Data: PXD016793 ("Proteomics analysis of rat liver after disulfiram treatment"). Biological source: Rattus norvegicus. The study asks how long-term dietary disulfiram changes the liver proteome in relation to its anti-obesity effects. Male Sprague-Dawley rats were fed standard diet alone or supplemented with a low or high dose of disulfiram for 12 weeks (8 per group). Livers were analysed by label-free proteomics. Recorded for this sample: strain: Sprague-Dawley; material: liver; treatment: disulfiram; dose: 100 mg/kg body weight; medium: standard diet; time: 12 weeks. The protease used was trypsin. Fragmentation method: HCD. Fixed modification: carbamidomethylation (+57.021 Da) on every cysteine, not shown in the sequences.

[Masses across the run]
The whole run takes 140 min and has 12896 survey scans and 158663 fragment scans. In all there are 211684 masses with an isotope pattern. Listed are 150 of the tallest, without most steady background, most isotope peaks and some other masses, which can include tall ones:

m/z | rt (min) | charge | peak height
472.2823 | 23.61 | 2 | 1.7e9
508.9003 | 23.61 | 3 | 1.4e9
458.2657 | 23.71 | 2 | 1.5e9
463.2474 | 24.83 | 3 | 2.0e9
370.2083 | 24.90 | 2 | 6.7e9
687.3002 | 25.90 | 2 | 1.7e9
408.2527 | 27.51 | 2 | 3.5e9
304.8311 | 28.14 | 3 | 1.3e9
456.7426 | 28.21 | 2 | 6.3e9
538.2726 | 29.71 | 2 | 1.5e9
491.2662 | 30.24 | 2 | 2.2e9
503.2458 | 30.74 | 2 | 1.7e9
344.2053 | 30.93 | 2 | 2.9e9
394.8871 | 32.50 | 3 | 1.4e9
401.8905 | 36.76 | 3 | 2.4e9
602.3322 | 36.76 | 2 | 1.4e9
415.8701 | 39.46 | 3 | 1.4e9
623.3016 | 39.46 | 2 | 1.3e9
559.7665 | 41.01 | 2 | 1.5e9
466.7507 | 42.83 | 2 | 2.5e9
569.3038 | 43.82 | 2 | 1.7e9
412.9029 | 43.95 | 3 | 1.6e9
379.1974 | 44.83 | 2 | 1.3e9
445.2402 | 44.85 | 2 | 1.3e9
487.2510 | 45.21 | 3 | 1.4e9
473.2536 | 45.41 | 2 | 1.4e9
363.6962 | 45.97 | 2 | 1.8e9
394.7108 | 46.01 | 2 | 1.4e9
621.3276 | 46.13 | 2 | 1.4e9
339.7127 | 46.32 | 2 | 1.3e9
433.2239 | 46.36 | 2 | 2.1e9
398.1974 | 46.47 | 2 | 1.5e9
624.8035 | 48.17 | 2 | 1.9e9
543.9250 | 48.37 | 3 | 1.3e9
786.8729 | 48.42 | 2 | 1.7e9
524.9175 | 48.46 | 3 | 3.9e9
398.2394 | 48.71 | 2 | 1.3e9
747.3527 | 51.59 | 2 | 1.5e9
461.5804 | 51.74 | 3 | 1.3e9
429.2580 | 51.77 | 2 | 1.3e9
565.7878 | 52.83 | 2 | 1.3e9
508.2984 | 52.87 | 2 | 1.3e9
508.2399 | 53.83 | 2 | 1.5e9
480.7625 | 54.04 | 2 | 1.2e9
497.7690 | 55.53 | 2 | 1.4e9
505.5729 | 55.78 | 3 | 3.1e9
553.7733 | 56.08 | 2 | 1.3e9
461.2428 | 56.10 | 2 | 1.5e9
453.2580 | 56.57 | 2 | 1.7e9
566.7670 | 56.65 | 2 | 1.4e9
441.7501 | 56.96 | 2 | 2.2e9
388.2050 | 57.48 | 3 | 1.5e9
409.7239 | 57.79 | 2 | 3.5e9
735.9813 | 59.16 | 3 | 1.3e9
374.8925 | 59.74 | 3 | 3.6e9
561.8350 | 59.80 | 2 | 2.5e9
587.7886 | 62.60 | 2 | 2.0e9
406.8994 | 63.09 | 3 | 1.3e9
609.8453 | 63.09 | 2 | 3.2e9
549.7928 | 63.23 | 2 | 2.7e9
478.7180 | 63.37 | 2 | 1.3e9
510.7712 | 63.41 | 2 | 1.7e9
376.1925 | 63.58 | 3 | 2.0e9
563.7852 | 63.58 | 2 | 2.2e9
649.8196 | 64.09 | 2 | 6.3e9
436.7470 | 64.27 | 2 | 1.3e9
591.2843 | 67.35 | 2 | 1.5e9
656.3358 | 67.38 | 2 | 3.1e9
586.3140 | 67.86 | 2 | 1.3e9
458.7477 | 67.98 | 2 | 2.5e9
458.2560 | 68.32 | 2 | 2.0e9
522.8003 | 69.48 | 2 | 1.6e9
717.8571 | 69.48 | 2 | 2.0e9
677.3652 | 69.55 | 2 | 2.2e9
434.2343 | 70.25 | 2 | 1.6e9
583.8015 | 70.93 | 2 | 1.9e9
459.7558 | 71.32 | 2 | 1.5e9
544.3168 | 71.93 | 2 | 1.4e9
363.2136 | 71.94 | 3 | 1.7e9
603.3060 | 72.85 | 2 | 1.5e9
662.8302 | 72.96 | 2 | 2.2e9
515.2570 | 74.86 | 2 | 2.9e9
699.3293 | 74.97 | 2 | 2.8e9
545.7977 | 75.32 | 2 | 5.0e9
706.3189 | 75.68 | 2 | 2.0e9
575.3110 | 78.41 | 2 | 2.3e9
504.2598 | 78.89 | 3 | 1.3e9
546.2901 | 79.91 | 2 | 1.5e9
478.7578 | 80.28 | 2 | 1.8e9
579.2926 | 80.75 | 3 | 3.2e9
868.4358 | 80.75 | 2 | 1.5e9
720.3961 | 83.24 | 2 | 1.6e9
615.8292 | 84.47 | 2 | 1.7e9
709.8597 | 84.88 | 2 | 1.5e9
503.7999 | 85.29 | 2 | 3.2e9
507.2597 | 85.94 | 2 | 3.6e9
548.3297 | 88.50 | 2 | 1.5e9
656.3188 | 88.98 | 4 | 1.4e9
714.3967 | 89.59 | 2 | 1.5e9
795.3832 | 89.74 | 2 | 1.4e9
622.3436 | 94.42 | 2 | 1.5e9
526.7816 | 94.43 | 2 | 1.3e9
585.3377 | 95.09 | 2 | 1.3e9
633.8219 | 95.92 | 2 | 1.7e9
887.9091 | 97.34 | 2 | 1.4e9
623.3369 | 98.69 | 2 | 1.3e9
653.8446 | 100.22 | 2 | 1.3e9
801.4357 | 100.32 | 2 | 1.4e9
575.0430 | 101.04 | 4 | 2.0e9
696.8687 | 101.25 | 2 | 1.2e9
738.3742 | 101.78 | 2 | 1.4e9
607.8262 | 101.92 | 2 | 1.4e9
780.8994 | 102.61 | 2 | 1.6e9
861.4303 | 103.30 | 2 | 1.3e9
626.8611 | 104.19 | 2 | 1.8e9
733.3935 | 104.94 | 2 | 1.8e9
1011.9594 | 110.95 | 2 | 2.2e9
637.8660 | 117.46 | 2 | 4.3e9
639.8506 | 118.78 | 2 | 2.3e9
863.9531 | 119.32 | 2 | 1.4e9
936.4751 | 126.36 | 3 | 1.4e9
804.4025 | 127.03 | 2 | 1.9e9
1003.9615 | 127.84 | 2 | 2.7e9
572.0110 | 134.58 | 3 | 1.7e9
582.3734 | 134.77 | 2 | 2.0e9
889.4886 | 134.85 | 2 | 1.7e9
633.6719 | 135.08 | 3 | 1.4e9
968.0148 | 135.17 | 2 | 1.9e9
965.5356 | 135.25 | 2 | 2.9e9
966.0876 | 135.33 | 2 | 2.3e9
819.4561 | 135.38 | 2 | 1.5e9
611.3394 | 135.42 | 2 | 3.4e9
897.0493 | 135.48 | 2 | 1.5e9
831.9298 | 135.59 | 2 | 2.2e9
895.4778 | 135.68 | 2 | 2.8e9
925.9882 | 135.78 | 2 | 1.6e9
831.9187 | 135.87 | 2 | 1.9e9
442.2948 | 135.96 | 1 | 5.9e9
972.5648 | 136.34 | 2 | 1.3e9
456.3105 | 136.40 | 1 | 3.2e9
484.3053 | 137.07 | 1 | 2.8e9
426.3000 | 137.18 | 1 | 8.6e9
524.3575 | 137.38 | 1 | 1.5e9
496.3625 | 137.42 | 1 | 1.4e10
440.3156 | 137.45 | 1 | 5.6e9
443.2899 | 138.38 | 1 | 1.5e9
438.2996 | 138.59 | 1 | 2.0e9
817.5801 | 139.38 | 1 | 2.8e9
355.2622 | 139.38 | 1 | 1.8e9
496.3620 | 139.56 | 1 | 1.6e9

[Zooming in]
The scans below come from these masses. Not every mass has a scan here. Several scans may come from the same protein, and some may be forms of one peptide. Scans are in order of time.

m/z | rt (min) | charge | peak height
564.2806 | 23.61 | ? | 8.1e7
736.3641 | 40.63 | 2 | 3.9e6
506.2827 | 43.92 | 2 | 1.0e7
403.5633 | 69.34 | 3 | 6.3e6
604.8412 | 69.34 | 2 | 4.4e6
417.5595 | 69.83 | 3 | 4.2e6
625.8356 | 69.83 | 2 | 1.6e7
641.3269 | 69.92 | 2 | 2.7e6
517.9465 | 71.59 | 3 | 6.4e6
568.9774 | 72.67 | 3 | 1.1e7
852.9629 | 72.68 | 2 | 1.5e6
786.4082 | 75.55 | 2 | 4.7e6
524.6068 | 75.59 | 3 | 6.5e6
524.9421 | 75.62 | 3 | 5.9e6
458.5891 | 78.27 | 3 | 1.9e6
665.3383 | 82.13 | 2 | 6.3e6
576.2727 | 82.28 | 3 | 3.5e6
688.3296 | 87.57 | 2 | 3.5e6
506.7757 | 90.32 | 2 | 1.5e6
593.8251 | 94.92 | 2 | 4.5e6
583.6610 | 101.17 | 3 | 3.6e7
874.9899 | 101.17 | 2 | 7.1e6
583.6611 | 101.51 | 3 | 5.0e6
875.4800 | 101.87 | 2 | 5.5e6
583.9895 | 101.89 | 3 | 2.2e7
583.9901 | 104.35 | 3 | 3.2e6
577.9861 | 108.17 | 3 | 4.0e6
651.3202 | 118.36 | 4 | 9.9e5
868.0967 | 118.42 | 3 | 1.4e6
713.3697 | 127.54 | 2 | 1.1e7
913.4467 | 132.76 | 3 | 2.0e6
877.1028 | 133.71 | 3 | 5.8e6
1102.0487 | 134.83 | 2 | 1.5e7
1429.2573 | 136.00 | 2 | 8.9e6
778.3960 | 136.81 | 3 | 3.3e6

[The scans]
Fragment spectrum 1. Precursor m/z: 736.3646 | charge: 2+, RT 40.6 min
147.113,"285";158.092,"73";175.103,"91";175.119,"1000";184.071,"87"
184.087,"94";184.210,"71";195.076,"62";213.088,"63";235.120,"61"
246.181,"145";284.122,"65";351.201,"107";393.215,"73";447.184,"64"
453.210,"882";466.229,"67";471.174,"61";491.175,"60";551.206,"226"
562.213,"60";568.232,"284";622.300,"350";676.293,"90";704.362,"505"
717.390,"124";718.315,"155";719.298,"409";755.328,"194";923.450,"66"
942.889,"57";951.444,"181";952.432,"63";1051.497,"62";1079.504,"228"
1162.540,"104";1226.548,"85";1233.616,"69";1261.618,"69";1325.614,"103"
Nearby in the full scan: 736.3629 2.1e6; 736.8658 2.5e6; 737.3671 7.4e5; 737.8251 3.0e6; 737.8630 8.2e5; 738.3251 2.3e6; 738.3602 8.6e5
Assignments: 147.113: y1 +K; 246.181: y2 +V; 393.215: y3 +M(ox); 717.390: y6 +PVQ; 471.174: b4; 755.328: b6 +QR; 951.444: b8 +PV; 1079.504: b9 +Q; 1226.548: b10 +M(ox); 1325.614: b11 +V; 1162.540: b10-CH4SO; 1261.618: b11-CH4SO; 213.088: a2; 923.450: a8; 704.362: precursor-CH4SO²⁺
Candidates, best first:
1. (pyro)-QEETQRPVQM(ox)VK (prob. 0.99)
Protein: EH domain-containing protein 3 (Ehd3, Q8R491)

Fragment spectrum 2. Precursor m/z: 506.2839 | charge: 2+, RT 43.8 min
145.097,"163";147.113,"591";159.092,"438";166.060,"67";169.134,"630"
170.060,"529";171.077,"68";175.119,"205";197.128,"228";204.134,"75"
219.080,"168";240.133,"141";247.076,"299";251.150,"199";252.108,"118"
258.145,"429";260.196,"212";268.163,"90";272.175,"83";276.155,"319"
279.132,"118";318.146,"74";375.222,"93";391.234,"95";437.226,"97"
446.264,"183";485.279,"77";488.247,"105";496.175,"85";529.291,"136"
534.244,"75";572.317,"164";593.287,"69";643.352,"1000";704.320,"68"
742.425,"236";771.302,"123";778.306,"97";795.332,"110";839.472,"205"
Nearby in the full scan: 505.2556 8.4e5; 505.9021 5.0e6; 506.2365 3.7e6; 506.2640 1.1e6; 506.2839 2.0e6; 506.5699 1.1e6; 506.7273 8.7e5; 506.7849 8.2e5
Assignments: no assignments
Candidates, best first: no reliable match

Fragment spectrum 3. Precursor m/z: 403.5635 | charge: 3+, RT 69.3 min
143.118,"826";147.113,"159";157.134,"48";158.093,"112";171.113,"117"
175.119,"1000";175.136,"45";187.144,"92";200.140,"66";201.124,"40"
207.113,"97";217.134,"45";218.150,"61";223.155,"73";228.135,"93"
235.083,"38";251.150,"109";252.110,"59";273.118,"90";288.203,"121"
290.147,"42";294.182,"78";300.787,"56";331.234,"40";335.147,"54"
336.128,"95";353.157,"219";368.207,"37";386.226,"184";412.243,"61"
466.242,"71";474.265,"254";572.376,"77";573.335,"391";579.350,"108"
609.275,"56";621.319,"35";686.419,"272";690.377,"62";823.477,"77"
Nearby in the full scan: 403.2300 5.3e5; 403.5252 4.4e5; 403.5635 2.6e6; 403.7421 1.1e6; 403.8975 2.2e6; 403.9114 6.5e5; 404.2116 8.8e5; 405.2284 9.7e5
Assignments: 175.119: y1 +R; 290.147: y2 +D; 474.265: y4 +AI; 573.335: y5 +V; 686.419: y6 +L; 823.477: y7 +H; 412.243: y7²⁺; 171.113: b2 +GI; 368.207: b7²⁺; 158.093: y1-NH3; 273.118: y2-NH3; 143.118: a2; 223.155: int. HL-CO; 251.150: int. HL; 252.110: int. NH; 335.147: int. TNH-H2O; 353.157: int. TNH; 466.242: int. ITNH
Candidates, best first:
1. GITNHLVAIDR (prob. 0.99)
Protein: Macrophage-expressed gene 1 protein (Mpeg1, A0A8I6AL73)

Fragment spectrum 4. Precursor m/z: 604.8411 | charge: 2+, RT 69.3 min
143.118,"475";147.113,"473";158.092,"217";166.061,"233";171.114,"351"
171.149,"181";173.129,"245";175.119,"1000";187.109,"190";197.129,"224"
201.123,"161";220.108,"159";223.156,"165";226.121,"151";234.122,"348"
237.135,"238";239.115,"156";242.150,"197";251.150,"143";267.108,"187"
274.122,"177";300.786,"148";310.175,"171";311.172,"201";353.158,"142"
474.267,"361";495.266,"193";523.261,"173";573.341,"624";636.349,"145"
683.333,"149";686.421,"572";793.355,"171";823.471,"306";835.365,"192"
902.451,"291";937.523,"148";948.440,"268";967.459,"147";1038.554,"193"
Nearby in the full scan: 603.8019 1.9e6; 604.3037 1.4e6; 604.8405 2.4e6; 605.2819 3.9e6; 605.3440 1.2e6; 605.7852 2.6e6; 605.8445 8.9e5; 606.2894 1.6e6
The same neutral mass as scan 3, in a different charge state and at about the same time. The peaks in common include scan 3's b2, y1, y4, y5, y6 and y7.
Assignments: 175.119: y1 +R; 474.267: y4 +AID; 573.341: y5 +V; 686.421: y6 +L; 823.471: y7 +H; 937.523: y8 +N; 1038.554: y9 +T; 171.114: b2 +GI; 523.261: b5 +TNH; 636.349: b6 +L; 158.092: y1-NH3; 143.118: a2; 495.266: a5; 223.156: int. HL-CO; 251.150: int. HL; 353.158: int. TNH
Candidates, best first:
1. GITNHLVAIDR (prob. 0.99)
Protein: Macrophage-expressed gene 1 protein (Mpeg1, A0A8I6AL73)

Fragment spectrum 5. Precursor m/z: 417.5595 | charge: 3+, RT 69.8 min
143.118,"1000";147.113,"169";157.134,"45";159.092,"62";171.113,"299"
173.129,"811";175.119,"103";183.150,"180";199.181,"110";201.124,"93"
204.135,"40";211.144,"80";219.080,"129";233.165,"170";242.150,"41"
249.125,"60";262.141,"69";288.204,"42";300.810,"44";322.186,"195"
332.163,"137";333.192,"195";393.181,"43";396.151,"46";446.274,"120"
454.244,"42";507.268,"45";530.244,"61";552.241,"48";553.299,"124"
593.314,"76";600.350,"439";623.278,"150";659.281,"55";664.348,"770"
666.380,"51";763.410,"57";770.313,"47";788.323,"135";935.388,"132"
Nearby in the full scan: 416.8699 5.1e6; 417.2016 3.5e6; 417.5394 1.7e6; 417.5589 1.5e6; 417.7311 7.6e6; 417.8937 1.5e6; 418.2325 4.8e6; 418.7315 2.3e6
Assignments: 147.113: y1 +K; 262.141: y2 +D; 553.299: y4 +YK; 666.380: y5 +I
Candidates, best first:
1. DNELLIYKDK (prob. 0.90)
Protein: Serum amyloid P-component (Apcs, P23680)
Likely also present: AVAM(ox)LWK/2 at m/z 417.73, with 171.113: b2; 242.150: b3; 333.192: y2; 446.274: y3; 593.314: y4; 664.348: y5

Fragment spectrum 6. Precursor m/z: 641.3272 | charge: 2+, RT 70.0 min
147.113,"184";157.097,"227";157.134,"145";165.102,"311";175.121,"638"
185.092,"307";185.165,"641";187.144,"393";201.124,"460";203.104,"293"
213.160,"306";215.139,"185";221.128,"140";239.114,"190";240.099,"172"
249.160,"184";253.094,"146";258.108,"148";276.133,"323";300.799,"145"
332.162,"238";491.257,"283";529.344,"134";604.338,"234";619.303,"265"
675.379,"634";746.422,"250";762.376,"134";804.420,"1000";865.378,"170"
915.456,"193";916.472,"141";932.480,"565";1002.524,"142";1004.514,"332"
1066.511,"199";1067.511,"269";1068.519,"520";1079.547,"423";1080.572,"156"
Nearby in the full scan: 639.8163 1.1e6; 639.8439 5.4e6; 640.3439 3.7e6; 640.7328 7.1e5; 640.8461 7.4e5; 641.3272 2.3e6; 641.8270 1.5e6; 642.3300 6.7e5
Assignments: 175.121: y1 +R; 491.257: y4 +NTT; 604.338: y5 +L; 675.379: y6 +A; 804.420: y7 +E; 932.480: y8 +Q; 1079.547: y9 +F; 203.104: b2 +TT; 915.456: y8-NH3; 185.092: b2-H2O; 332.162: b3-H2O; 240.099: int. QE-H2O; 258.108: int. QE; 276.133: int. FQ
Candidates, best first:
1. TTFQEALNTTR (prob. 0.99)
Protein: Ring finger protein 213 (Rnf213, A0A8I6AKP6)

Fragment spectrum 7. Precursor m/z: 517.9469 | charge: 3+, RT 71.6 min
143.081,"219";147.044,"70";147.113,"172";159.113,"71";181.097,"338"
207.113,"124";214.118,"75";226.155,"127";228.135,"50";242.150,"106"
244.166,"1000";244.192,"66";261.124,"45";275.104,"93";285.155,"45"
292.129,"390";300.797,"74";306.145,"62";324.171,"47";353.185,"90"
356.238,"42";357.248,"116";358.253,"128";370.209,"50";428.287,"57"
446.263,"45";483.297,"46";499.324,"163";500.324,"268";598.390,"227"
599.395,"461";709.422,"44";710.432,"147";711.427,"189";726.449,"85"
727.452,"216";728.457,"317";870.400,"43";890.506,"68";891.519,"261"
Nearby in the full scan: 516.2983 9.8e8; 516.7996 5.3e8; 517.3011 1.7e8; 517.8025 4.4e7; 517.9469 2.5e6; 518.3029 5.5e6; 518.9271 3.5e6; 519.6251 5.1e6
Assignments: no assignments
Candidates, best first: none found

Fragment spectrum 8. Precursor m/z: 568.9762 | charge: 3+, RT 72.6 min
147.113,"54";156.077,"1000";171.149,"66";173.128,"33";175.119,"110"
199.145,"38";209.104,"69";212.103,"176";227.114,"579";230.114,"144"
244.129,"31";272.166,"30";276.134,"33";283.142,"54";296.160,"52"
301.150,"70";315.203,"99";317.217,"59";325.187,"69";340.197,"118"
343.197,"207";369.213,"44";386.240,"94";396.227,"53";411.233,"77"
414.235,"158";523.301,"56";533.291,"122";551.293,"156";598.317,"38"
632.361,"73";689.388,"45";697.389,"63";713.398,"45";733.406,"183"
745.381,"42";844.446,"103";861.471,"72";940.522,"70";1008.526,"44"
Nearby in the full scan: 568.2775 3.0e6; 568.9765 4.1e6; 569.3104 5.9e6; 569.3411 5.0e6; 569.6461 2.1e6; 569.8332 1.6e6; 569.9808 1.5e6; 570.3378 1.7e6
Assignments: 147.113: y1 +K; 317.217: y3 +GL; 533.291: y5 +SE; 632.361: y6 +V; 733.406: y7 +T; 861.471: y8 +Q; 1008.526: y9 +F; 598.317: b5; 697.389: b6 +V; 844.446: b7 +F; 340.197: b6-H2O²⁺
Candidates, best first:
1. KKDPEVFQTVSEGLK (prob. 0.99)
Protein: EH domain-containing protein 3 (Ehd3, Q8R491)

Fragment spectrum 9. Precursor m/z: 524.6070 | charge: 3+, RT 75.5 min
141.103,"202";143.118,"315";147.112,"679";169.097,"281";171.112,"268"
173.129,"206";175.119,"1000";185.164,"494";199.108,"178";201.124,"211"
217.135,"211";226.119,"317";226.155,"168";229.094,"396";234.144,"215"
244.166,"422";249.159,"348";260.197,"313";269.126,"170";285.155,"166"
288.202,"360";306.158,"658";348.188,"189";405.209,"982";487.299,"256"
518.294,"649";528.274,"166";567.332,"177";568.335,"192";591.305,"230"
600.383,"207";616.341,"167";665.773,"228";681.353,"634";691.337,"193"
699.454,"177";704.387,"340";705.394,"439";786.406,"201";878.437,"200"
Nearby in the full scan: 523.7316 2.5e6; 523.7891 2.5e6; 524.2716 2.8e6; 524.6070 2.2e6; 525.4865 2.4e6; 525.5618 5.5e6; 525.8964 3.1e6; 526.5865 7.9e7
Assignments: 147.112: y1 +K; 234.144: y2 +S; 348.188: y3 +N; 405.209: y4 +G; 518.294: y5 +I; 681.353: y6 +Y; 528.274: b5; 691.337: b6 +Y; 226.119: b2-H2O; 786.406: precursor²⁺; 285.155: int. VGQ
Candidates, best first:
1. DKVGQYSLYIGNSK (prob. 0.99)
Protein: Serum amyloid P-component (Apcs, P23680)

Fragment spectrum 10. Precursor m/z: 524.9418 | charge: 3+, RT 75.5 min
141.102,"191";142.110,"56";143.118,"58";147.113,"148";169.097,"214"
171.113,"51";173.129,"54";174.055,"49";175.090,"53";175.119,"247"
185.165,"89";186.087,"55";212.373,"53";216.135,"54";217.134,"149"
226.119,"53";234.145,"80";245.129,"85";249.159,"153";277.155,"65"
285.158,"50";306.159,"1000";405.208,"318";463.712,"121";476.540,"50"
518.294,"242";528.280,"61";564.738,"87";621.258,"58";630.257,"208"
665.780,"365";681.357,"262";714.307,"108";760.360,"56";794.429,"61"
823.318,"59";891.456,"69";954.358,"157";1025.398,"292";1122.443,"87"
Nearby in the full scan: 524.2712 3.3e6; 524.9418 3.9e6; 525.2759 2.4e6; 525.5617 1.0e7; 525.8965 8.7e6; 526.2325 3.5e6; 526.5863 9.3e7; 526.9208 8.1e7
Assignments: 147.113: y1 +K; 234.145: y2 +S; 405.208: y4 +GN; 518.294: y5 +I; 681.357: y6 +Y; 528.280: b5; 891.456: b8 +YSL; 226.119: b2-H2O; 760.360: b7-H2O; 216.135: a2; 285.158: int. VGQ
Candidates, best first:
1. DKVGQYSLYIGNSK via the M+1 peak (prob. 0.99)
Protein: Serum amyloid P-component (Apcs, P23680)

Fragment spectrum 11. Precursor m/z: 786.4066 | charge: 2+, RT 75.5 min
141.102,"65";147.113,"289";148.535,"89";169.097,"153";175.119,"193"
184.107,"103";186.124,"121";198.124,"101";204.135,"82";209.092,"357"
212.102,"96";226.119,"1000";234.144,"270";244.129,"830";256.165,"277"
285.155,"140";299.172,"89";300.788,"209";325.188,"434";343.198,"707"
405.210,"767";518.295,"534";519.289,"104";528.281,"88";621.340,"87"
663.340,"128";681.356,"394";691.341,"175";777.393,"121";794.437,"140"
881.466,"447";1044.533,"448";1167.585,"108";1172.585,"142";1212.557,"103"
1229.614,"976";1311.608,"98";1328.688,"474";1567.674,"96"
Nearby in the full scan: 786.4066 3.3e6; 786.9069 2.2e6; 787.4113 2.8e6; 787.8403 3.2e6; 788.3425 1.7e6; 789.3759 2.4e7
The same neutral mass as scan 9, at another charge and at about the same time. Shared peaks include that scan's b5, b6, y1, y2, y4, y5 and y6.
Assignments: 147.113: y1 +K; 234.144: y2 +S; 405.210: y4 +GN; 518.295: y5 +I; 681.356: y6 +Y; 794.437: y7 +L; 881.466: y8 +S; 1044.533: y9 +Y; 1172.585: y10 +Q; 1229.614: y11 +G; 1328.688: y12 +V; 244.129: b2 +DK; 343.198: b3 +V; 528.281: b5 +GQ; 691.341: b6 +Y; 1167.585: b10; 663.340: y6-H2O; 226.119: b2-H2O; 325.188: b3-H2O; 777.393: precursor-H2O²⁺; 285.155: int. VGQ
Candidates, best first:
1. DKVGQYSLYIGNSK (prob. 0.99)
Protein: Serum amyloid P-component (Apcs, P23680)

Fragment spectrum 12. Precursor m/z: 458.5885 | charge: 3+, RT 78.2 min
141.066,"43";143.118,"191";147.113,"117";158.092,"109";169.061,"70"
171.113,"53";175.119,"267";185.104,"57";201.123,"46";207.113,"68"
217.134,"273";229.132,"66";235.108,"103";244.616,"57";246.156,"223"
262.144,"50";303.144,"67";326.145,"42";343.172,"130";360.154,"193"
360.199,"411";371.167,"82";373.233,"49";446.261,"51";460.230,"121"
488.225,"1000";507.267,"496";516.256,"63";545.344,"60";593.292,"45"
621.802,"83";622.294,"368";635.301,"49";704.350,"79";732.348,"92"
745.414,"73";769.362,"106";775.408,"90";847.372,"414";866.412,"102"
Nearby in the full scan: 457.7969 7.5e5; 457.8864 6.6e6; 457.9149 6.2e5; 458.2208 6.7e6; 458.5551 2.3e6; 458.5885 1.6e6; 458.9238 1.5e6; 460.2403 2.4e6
Assignments: 147.113: y1 +K; 262.144: y2 +D; 446.261: y4 +LA; 775.408: y7 +ESI; 201.123: a2
Candidates, best first:
1. LDELKESILADK (prob. 0.40)
2. anything else (prob. 0.60)
Protein: 26S proteasome non-ATPase regulatory subunit 10 (Psmd10, A0A8I5ZXW8), if the peptide is right
Likely also present: EGYRPFDFNAR/3 at m/z 457.89, with 175.119: y1; 246.156: y2; 360.199: y3; 507.267: y4; 622.294: y5; 769.362: y6; 866.412: y7

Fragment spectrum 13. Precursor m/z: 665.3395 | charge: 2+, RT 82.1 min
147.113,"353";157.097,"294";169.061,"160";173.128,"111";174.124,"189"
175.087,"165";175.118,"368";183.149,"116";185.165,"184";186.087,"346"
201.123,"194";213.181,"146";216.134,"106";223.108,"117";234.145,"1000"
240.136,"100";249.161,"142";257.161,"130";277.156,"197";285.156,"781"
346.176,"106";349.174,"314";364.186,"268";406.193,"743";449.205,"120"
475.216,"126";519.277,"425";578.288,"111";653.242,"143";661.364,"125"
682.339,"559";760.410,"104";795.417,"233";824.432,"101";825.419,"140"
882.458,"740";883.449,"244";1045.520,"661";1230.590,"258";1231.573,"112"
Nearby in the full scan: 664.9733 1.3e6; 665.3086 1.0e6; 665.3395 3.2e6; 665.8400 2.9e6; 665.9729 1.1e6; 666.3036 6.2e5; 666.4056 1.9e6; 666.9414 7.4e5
Assignments: 147.113: y1 +K; 234.145: y2 +S; 349.174: y3 +N(deam); 406.193: y4 +G; 519.277: y5 +I; 682.339: y6 +Y; 795.417: y7 +L; 882.458: y8 +S; 1045.520: y9 +Y; 1230.590: y11 +GQ; 157.097: b2 +VG; 285.156: b3 +Q; 216.134: y2-H2O; 578.288: y10-H2O²⁺; 257.161: a3; 173.128: int. SL-CO; 186.087: int. GQ; 201.123: int. SL; 249.161: int. LY-CO; 277.156: int. LY; 346.176: int. YSL-H2O; 364.186: int. YSL; 449.205: int. YIGN(deam)
Candidates, best first:
1. VGQYSLYIGN(deam)SK (prob. 0.99)
Protein: Serum amyloid P-component (Apcs, P23680)

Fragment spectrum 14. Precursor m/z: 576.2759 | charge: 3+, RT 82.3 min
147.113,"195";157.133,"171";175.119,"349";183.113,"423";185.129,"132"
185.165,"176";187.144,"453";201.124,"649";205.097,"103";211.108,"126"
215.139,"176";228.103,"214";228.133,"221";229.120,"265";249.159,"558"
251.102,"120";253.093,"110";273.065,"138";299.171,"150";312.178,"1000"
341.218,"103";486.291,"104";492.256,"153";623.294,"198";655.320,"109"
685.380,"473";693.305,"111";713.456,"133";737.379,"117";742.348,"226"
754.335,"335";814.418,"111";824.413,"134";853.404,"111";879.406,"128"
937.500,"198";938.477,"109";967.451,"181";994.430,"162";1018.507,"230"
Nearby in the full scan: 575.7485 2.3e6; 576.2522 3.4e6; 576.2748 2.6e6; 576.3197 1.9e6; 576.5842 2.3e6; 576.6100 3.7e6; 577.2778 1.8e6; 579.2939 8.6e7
Assignments: no assignments
Candidates, best first: no peptide assigned

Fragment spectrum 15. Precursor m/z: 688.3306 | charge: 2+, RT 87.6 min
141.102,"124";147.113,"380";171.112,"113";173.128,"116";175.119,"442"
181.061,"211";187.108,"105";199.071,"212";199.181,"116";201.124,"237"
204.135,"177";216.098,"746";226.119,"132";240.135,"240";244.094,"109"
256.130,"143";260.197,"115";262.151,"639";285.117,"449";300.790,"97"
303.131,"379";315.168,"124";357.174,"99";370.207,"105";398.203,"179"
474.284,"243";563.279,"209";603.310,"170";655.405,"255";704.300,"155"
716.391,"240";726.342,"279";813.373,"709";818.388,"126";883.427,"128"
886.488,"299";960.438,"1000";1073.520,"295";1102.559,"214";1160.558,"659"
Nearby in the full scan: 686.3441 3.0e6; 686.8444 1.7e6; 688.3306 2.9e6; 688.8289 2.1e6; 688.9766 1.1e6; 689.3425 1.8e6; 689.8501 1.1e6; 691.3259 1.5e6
Assignments: 175.119: y1 +R; 262.151: y2 +S; 726.342: y6; 960.438: y8 +FS; 1073.520: y9 +L; 1160.558: y10 +S; 216.098: b2 +SQ; 303.131: b3 +S; 563.279: b5 +LF; 813.373: b7 +SY; 199.071: b2-NH3; 285.117: b3-H2O; 398.203: b4-H2O; 173.128: int. SL-CO; 187.108: int. SV; 201.124: int. SL
Candidates, best first:
1. SQSLFSYSVN(deam)SR (prob. 0.98)
Protein: Serum amyloid P-component (Apcs, P23680)

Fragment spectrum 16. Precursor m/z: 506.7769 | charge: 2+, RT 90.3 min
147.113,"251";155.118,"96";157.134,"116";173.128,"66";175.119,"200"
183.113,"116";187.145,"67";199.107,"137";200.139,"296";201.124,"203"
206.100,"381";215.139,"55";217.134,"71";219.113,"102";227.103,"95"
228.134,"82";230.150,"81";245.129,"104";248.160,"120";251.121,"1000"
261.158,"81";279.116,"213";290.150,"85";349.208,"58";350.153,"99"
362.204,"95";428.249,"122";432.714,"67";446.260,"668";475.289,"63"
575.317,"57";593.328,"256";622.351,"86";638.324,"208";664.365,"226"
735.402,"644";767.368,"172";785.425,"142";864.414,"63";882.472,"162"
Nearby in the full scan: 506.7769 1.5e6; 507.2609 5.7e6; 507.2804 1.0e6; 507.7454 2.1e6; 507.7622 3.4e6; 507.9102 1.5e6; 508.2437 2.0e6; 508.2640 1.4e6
Assignments: 147.113: y1 +K; 261.158: y2 +N; 362.204: y3 +T; 475.289: y4 +L; 622.351: y5 +F; 785.425: y6 +Y; 228.134: b2 +NL; 200.139: a2
Candidates, best first:
1. NLYFLTNK (prob. 0.99)
Protein: EFR3 homolog A (Efr3a, A0ABK0LXL3)
Likely also present: MFAAFPTTK/2 at m/z 507.26, with 248.160: y2; 279.116: b2; 349.208: y3; 350.153: b3; 446.260: y4; 593.328: y5; 664.365: y6; 735.402: y7; 882.472: y8

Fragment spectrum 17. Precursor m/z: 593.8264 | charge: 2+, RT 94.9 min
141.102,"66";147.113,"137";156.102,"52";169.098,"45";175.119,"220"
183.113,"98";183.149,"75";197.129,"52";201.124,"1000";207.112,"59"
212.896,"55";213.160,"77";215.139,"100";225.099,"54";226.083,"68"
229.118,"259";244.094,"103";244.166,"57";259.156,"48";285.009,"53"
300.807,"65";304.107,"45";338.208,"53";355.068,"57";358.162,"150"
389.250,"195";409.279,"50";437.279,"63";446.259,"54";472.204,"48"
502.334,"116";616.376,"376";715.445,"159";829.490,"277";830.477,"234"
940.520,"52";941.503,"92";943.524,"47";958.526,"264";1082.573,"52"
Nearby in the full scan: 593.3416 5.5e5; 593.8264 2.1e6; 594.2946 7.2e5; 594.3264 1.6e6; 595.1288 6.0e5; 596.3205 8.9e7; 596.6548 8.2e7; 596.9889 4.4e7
Assignments: 175.119: y1 +R; 389.250: y3 +TL; 502.334: y4 +I; 616.376: y5 +N; 715.445: y6 +V; 829.490: y7 +N; 958.526: y8 +Q(deam); 229.118: b2 +DL; 358.162: b3 +Q(deam); 472.204: b4 +N; 940.520: y8-H2O; 941.503: y8-NH3; 201.124: a2; 197.129: int. IT-H2O; 215.139: int. IT; 244.094: int. Q(deam)N
Candidates, best first:
1. DLQ(deam)NVNITLR (prob. 0.90)
2. DLQN(deam)VNITLR (prob. 0.05)
The peaks do not settle the modification site.
Protein: Prohibitin 1 (Phb1, P67779)

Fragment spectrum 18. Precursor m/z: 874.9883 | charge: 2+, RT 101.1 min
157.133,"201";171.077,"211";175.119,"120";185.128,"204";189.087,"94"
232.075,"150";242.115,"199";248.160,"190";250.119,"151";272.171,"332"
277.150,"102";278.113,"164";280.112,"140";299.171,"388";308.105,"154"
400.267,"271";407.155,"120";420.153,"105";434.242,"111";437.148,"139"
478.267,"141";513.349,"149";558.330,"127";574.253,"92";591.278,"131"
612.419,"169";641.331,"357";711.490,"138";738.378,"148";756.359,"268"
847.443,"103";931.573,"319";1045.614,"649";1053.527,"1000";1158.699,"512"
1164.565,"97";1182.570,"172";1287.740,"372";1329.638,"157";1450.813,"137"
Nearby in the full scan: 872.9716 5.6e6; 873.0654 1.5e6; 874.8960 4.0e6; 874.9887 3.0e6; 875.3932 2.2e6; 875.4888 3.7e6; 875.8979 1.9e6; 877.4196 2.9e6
Assignments: 175.119: y1 +R; 272.171: y2 +P; 400.267: y3 +K; 513.349: y4 +I; 612.419: y5 +V; 711.490: y6 +V; 931.573: y8 +GY; 1045.614: y9 +N; 1158.699: y10 +I; 1287.740: y11 +E; 1450.813: y12 +Y; 185.128: b2 +AL; 299.171: b3 +N; 591.278: b5 +YE; 574.253: b5-NH3; 157.133: a2; 250.119: int. NY-CO; 278.113: int. NY; 407.155: int. NYE
Candidates, best first:
1. ALNYEINGYVVIKPR (prob. 0.99)
Protein: Serum amyloid P-component (Apcs, P23680)

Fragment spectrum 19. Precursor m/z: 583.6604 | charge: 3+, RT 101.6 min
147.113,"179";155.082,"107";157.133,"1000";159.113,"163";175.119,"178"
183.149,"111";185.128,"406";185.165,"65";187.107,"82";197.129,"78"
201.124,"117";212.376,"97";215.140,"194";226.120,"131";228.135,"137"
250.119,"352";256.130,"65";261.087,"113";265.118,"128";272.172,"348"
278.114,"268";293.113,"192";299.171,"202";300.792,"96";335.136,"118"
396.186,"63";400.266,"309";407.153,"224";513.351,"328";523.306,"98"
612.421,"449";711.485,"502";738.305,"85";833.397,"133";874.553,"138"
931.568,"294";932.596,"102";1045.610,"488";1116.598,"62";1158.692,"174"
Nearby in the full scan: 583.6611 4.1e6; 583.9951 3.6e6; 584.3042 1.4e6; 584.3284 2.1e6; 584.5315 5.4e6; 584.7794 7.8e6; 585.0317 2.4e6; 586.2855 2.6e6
The same neutral mass as scan 18, at another charge and at about the same time. The peaks in common include that scan's y2, y3, y4, y5, y6, y8, y9 and y10.
Assignments: 175.119: y1 +R; 272.172: y2 +P; 400.266: y3 +K; 513.351: y4 +I; 612.421: y5 +V; 711.485: y6 +V; 874.553: y7 +Y; 931.568: y8 +G; 1045.610: y9 +N; 523.306: y9²⁺; 1158.692: y10 +I; 185.128: b2 +AL; 299.171: b3 +N; 157.133: a2; 228.135: int. LN; 250.119: int. NY-CO; 265.118: int. YE-CO; 278.114: int. NY; 293.113: int. YE; 335.136: int. NGY; 407.153: int. NYE
Candidates, best first:
1. ALNYEINGYVVIKPR (prob. 0.99)
Protein: Serum amyloid P-component (Apcs, P23680)

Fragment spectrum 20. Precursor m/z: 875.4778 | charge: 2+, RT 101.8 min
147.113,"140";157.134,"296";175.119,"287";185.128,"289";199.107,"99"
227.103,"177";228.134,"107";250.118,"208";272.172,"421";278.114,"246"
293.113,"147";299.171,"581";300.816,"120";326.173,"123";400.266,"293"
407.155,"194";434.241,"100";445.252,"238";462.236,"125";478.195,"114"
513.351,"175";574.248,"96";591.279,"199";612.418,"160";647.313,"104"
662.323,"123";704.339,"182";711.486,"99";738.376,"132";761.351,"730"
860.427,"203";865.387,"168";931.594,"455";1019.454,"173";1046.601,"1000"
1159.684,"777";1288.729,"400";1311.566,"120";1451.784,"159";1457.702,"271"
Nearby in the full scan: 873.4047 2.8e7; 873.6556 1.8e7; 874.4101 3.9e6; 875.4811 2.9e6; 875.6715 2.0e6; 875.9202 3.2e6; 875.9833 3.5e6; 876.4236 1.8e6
Relative to scan 18, the neutral mass is about 0.98 Da heavier. Recurring here: scan 18's b3, b5, y1, y2, y3, y4, y5 and y6. Moved by the same mass: that scan's y9 to 1046.601, y10 to 1159.684, y11 to 1288.729, y12 to 1451.784.
Assignments: 175.119: y1 +R; 272.172: y2 +P; 400.266: y3 +K; 513.351: y4 +I; 612.418: y5 +V; 711.486: y6 +V; 1046.601: y9 +N(deam)GY; 1159.684: y10 +I; 1288.729: y11 +E; 1451.784: y12 +Y; 185.128: b2 +AL; 299.171: b3 +N; 462.236: b4 +Y; 591.279: b5 +E; 574.248: b5-NH3; 157.134: a2; 434.241: a4; 228.134: int. LN; 250.118: int. NY-CO; 278.114: int. NY; 293.113: int. YE; 407.155: int. NYE
Candidates, best first:
1. ALNYEIN(deam)GYVVIKPR (prob. 0.95)
Protein: Serum amyloid P-component (Apcs, P23680)

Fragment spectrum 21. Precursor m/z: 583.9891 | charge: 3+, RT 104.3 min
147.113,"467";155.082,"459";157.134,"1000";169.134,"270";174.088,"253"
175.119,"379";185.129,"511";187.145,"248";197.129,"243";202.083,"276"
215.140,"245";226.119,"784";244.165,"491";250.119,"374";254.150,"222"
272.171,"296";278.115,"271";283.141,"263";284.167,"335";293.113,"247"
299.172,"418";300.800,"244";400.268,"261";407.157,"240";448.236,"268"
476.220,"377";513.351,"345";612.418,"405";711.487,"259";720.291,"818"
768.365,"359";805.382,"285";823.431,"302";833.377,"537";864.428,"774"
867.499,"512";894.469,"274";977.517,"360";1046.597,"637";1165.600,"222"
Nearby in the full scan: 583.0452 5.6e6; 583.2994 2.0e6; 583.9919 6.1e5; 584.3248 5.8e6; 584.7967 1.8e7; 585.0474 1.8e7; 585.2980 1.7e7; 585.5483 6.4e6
Same neutral mass as scan 20, at another charge, but 3 min later. Recurring here: scan 20's b3, y1, y2, y3, y4, y5, y6 and y9.
Assignments: 175.119: y1 +R; 272.171: y2 +P; 400.268: y3 +K; 513.351: y4 +I; 612.418: y5 +V; 711.487: y6 +V; 1046.597: y9 +N(deam)GY; 185.129: b2 +AL; 299.172: b3 +N; 157.134: a2; 407.157: int. NYE
Candidates, best first:
1. ALNYEIN(deam)GYVVIKPR (prob. 0.95)
Protein: Serum amyloid P-component (Apcs, P23680)

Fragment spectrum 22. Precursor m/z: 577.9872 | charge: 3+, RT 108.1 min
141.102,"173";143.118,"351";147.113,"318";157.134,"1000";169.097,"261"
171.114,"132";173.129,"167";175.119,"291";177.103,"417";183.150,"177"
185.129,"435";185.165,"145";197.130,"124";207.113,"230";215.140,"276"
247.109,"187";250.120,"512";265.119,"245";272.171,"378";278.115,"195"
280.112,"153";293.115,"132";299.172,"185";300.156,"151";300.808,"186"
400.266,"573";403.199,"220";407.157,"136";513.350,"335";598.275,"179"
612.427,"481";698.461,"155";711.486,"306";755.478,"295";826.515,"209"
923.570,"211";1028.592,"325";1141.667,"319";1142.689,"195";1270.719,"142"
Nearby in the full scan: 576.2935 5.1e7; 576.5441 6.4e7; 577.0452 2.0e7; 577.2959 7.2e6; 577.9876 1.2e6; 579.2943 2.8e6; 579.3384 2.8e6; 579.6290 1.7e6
Relative to scan 19, this peptide measures about 17.02 Da lighter. The peaks in common include scan 19's b2, b3, y1, y2, y3, y4, y5 and y6. Moved by the same mass: that scan's y9 to 1028.592, y10 to 1141.667.
Assignments: 175.119: y1 +R; 272.171: y2 +P; 400.266: y3 +K; 513.350: y4 +I; 612.427: y5 +V; 711.486: y6 +V; 1028.592: y9 +N(-nh3)GY; 1141.667: y10 +I; 1270.719: y11 +E; 185.129: b2 +AL; 299.172: b3 +N; 157.134: a2; 250.120: int. NY-CO; 265.119: int. YE-CO; 278.115: int. NY; 293.115: int. YE; 407.157: int. NYE
Candidates, best first:
1. ALNYEIN(-nh3)GYVVIKPR (prob. 0.70)
2. anything else (prob. 0.30)
Protein: Serum amyloid P-component (Apcs, P23680), if the peptide is right

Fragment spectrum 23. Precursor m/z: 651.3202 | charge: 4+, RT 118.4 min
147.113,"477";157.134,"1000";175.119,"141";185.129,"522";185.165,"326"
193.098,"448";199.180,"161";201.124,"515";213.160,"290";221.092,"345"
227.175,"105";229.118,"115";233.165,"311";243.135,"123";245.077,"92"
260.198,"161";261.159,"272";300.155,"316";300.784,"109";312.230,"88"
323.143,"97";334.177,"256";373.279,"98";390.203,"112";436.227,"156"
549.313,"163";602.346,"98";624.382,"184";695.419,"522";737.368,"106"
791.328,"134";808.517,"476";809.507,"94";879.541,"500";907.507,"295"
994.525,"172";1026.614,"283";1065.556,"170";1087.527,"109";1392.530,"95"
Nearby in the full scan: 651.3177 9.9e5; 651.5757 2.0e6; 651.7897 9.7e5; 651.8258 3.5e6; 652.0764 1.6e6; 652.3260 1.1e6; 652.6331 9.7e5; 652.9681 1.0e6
Assignments: 147.113: y1 +K; 260.198: y2 +I; 373.279: y3 +L; 624.382: y5 +NH; 695.419: y6 +A; 879.541: y8 +AL; 1026.614: y9 +F; 185.129: b2 +LA; 300.155: b3 +D; 157.134: a2; 199.180: int. LI-CO; 201.124: int. DI-CO; 227.175: int. LI; 229.118: int. DI; 245.077: int. DE; 436.227: int. LANH
Candidates, best first:
1. LADIDKDGM(ox)LDDEEFALANHLIK (prob. 0.90)
Protein: EH domain-containing protein 3 (Ehd3, Q8R491)

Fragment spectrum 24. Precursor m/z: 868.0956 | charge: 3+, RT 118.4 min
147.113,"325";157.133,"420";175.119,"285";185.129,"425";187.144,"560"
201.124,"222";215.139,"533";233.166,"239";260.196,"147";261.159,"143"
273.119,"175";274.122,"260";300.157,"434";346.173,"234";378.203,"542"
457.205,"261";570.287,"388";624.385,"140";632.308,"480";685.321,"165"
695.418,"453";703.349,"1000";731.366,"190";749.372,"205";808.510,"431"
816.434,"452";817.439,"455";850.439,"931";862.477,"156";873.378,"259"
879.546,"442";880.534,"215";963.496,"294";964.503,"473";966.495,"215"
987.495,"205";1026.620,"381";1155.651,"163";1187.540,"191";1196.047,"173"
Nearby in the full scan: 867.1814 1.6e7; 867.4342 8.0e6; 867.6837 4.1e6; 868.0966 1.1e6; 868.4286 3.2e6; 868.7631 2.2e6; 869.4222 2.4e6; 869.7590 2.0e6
Same neutral mass as scan 23, in a different charge state and at about the same time. Shared peaks include that scan's b2, b3, y1, y2, y5, y6, y8 and y9.
Assignments: 147.113: y1 +K; 260.196: y2 +I; 187.144: y3²⁺ +L; 624.385: y5 +NH; 695.418: y6 +A; 808.510: y7 +L; 879.546: y8 +A; 1026.620: y9 +F; 1155.651: y10 +E; 185.129: b2 +LA; 300.157: b3 +D; 749.372: y13-NH3²⁺; 157.133: a2
Candidates, best first:
1. LADIDKDGM(ox)LDDEEFALANHLIK (prob. 0.99)
Protein: EH domain-containing protein 3 (Ehd3, Q8R491)

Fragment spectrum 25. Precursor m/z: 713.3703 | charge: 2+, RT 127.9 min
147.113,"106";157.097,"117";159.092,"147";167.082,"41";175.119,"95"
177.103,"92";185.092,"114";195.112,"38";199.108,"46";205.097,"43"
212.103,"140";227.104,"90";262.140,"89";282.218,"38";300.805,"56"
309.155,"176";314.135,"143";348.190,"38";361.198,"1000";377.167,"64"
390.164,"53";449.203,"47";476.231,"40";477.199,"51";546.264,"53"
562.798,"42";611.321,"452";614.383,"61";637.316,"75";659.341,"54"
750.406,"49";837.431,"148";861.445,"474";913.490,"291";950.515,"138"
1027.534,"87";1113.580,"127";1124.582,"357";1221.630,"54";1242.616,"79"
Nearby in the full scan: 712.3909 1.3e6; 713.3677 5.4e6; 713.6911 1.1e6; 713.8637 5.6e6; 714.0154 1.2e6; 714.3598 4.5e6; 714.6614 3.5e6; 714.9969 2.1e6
Assignments: 175.119: y1 +R; 361.198: y2 +W; 476.231: y3 +D; 913.490: y7; 1027.534: y8 +N; 1124.582: y9 +P; 562.798: y9²⁺; 1221.630: y10 +P; 611.321: y10²⁺; 205.097: b2 +GF; 837.431: b8; 950.515: b9 +L; 177.103: a2; 195.112: int. PP; 212.103: int. PN; 309.155: int. PPN; 159.092: imm. W
Candidates, best first:
1. GFPPNPNILDWR (prob. 0.99)
Protein: Serum amyloid P-component (Apcs, P23680)
Likely also present: SPEYLSLFIDDK/2 at m/z 713.86, with 147.113: y1; 185.092: b2; 262.140: y2; 314.135: b3; 377.167: y3; 477.199: b4; 637.316: y5; 750.406: y6; 1113.580: y9

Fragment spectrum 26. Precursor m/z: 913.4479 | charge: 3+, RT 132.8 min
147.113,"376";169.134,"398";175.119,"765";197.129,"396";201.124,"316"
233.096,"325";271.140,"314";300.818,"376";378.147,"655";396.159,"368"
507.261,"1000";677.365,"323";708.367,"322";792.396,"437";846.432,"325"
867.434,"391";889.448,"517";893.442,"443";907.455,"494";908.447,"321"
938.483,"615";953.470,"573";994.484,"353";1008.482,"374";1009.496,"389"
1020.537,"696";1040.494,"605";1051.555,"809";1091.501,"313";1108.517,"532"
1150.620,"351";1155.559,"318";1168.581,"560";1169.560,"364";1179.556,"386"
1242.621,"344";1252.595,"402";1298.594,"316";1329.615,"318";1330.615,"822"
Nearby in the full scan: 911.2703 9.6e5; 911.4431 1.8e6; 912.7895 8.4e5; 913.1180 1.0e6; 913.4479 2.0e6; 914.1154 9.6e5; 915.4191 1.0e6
Assignments: 147.113: y1 +K; 507.261: y4 +SCI; 677.365: y6 +AV; 792.396: y7 +D; 893.442: y8 +T; 994.484: y9 +T; 1108.517: y10 +N; 1179.556: y11 +A; 907.455: b8; 1020.537: b9 +L; 1091.501: y10-NH3; 889.448: b8-H2O
Candidates, best first:
1. AQHNLETILFFDEANTTDAVSCIK via the M+1 peak (prob. 0.90)
Protein: Ring finger protein 213 (Rnf213, A0A8I6AKP6)

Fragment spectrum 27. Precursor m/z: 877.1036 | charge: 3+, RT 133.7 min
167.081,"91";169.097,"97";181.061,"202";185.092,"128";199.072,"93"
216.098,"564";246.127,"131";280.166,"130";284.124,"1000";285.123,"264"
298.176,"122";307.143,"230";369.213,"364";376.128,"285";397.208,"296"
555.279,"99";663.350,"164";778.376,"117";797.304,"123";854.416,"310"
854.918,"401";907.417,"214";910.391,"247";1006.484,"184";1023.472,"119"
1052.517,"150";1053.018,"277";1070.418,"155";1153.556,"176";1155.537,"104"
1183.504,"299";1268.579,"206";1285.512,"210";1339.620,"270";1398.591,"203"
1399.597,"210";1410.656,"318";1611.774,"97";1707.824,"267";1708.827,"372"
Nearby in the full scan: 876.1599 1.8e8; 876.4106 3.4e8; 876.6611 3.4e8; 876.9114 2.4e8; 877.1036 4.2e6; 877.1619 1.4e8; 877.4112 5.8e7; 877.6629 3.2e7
Assignments: no assignments
Candidates, best first: unidentified

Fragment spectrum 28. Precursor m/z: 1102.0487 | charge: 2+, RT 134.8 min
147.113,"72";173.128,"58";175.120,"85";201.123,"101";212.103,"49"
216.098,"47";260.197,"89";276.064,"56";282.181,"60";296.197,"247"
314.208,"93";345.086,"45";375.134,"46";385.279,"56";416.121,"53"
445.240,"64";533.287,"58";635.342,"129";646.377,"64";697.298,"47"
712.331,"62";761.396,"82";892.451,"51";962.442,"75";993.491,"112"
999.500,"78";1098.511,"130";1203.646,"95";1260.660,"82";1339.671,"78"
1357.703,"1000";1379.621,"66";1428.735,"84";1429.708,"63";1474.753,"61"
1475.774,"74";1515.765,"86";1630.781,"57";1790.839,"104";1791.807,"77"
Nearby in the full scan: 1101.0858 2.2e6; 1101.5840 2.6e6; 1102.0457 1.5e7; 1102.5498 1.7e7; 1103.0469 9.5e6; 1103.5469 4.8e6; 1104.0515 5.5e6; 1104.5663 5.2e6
Assignments: 147.113: y1 +K; 260.197: y2 +L; 533.287: y5 +TGD; 646.377: y6 +L; 761.396: y7 +D; 892.451: y8 +M; 993.491: y9 +T; 1203.646: y11 +PI; 1260.660: y12 +G; 1357.703: y13 +P; 1428.735: y14 +A; 1515.765: y15 +S; 1630.781: y16 +D; 1790.839: y17 +C; 201.123: b2 +LS; 314.208: b3 +L; 1339.671: y13-H2O; 296.197: b3-H2O; 173.128: a2; 276.064: int. CD; 375.134: int. VCD
Candidates, best first:
1. LSLVCDSAPGPITMDLTGDLK (prob. 0.99)
Protein: Rho GDP dissociation inhibitor beta (Arhgdib, A0A8I5ZXI2)

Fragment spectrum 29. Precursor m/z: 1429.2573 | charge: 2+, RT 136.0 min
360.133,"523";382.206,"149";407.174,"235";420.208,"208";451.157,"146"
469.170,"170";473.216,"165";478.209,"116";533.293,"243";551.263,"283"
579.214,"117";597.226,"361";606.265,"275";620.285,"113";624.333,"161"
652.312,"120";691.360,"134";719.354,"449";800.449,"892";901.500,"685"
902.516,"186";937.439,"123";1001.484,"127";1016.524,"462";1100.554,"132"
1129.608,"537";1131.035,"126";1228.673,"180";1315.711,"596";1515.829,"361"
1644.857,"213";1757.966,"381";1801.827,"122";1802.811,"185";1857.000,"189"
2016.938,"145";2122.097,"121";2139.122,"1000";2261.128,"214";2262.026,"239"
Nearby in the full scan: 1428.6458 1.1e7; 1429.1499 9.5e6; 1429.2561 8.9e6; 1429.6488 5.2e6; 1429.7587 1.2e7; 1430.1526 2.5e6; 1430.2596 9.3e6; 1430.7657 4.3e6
Assignments: 420.208: y4; 533.293: y5 +L; 800.449: y8 +PGI; 901.500: y9 +T; 1016.524: y10 +D; 1129.608: y11 +I; 1228.673: y12 +V; 1315.711: y13 +S; 1515.829: y15 +SI; 1644.857: y16 +E; 1757.966: y17 +L; 1857.000: y18 +V; 407.174: b3 +FVC; 478.209: b4 +A; 606.265: b5 +Q; 719.354: b6 +L; 1001.484: b9 +PNA; 1100.554: b10 +V; 691.360: a6; 360.133: int. CAQ; 382.206: int. PNAV; 473.216: int. CAQL; 624.333: int. PNAVLE
Candidates, best first:
1. FVCAQLPNAVLESISVIDTPGILSGEK (prob. 0.99)
Protein: EH domain-containing protein 3 (Ehd3, Q8R491)

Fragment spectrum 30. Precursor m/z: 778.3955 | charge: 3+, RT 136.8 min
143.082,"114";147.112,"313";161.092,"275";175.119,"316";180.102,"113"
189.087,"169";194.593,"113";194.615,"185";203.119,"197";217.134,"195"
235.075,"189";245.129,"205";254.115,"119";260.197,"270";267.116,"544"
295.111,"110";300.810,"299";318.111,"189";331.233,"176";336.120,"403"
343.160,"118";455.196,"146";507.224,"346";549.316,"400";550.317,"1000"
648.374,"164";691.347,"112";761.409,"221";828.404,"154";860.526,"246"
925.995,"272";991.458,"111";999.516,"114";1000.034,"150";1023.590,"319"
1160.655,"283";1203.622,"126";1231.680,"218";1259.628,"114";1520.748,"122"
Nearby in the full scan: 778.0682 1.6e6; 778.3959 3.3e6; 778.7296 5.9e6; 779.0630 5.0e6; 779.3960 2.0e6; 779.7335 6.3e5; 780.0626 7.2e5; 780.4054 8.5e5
Assignments: 147.112: y1 +K; 260.197: y2 +L; 331.233: y3 +A; 648.374: y6 +SVM; 860.526: y8 +LV; 1023.590: y9 +Y; 1160.655: y10 +H; 1231.680: y11 +A; 925.995: y16²⁺; 189.087: b2 +TS; 336.120: b3 +M(ox); 318.111: b3-H2O; 161.092: a2; 507.224: int. PFFD; 691.347: int. PFFDIA
Candidates, best first:
1. TSM(ox)FPFFDIAHYLVSVMALK (prob. 0.99)
Protein: Trimeric intracellular cation channel type B (Tmem38b, Q68FV1)

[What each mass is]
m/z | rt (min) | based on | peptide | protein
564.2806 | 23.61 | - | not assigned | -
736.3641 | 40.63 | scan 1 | (pyro)-QEETQRPVQM(ox)VK | Ehd3
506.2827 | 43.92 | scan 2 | not assigned | -
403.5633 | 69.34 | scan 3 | GITNHLVAIDR | Mpeg1
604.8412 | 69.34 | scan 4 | GITNHLVAIDR | Mpeg1
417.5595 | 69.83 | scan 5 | DNELLIYKDK | Apcs
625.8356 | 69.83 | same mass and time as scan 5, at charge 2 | DNELLIYKDK | Apcs
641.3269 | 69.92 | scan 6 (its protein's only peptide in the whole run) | TTFQEALNTTR | Rnf213 (rests on one peptide)
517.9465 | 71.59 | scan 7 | not assigned | -
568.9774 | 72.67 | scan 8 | KKDPEVFQTVSEGLK | Ehd3
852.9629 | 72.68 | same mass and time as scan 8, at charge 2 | KKDPEVFQTVSEGLK | Ehd3
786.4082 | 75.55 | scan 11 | DKVGQYSLYIGNSK | Apcs
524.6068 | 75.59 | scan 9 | DKVGQYSLYIGNSK | Apcs
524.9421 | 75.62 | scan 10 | DKVGQYSLYIGNSK via the M+1 peak | Apcs
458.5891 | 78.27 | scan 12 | LDELKESILADK (only a guess) | Psmd10, if the peptide is right
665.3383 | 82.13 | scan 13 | VGQYSLYIGN(deam)SK | Apcs
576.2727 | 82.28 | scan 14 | not assigned | -
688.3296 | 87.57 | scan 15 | SQSLFSYSVN(deam)SR | Apcs
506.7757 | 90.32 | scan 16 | NLYFLTNK | Efr3a
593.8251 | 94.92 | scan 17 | DLQ(deam)NVNITLR (site uncertain) | Phb1
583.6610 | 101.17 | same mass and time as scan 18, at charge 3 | ALNYEINGYVVIKPR | Apcs
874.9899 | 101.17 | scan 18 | ALNYEINGYVVIKPR | Apcs
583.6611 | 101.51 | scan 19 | ALNYEINGYVVIKPR | Apcs
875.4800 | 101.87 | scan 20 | ALNYEIN(deam)GYVVIKPR | Apcs
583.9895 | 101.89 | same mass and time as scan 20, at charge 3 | ALNYEIN(deam)GYVVIKPR | Apcs
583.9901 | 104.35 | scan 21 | ALNYEIN(deam)GYVVIKPR | Apcs
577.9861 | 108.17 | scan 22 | ALNYEIN(-nh3)GYVVIKPR (uncertain) | Apcs, if the peptide is right
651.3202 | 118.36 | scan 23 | LADIDKDGM(ox)LDDEEFALANHLIK | Ehd3
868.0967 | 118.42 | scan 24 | LADIDKDGM(ox)LDDEEFALANHLIK | Ehd3
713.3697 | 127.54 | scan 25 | GFPPNPNILDWR | Apcs
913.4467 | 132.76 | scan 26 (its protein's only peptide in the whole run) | AQHNLETILFFDEANTTDAVSCIK via the M+1 peak | Rnf213 (rests on one peptide)
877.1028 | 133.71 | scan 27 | not assigned | -
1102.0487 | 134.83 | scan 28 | LSLVCDSAPGPITMDLTGDLK | Arhgdib
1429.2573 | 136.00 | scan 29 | FVCAQLPNAVLESISVIDTPGILSGEK | Ehd3
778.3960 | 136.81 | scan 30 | TSM(ox)FPFFDIAHYLVSVMALK | Tmem38b

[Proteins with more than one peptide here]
- Scans 1, 8, 23, 24 and 29: 4 peptides of EH domain-containing protein 3 (Ehd3, Q8R491). These scans cover residues 12-26, 136-162, 399-410 and 487-509 of its 535 residues.
- Scans 5, 9, 10, 11, 13, 15, 18, 19, 20, 21 and 25: 6 peptides of Serum amyloid P-component (Apcs, P23680). These scans cover residues 66-99 and 195-221 of its 228 residues. Scan 22 may belong here too.
- Scans 6 and 26: 2 peptides of Ring finger protein 213 (Rnf213, A0A8I6AKP6). These scans cover residues 880-890 and 2447-2470 of its 5158 residues.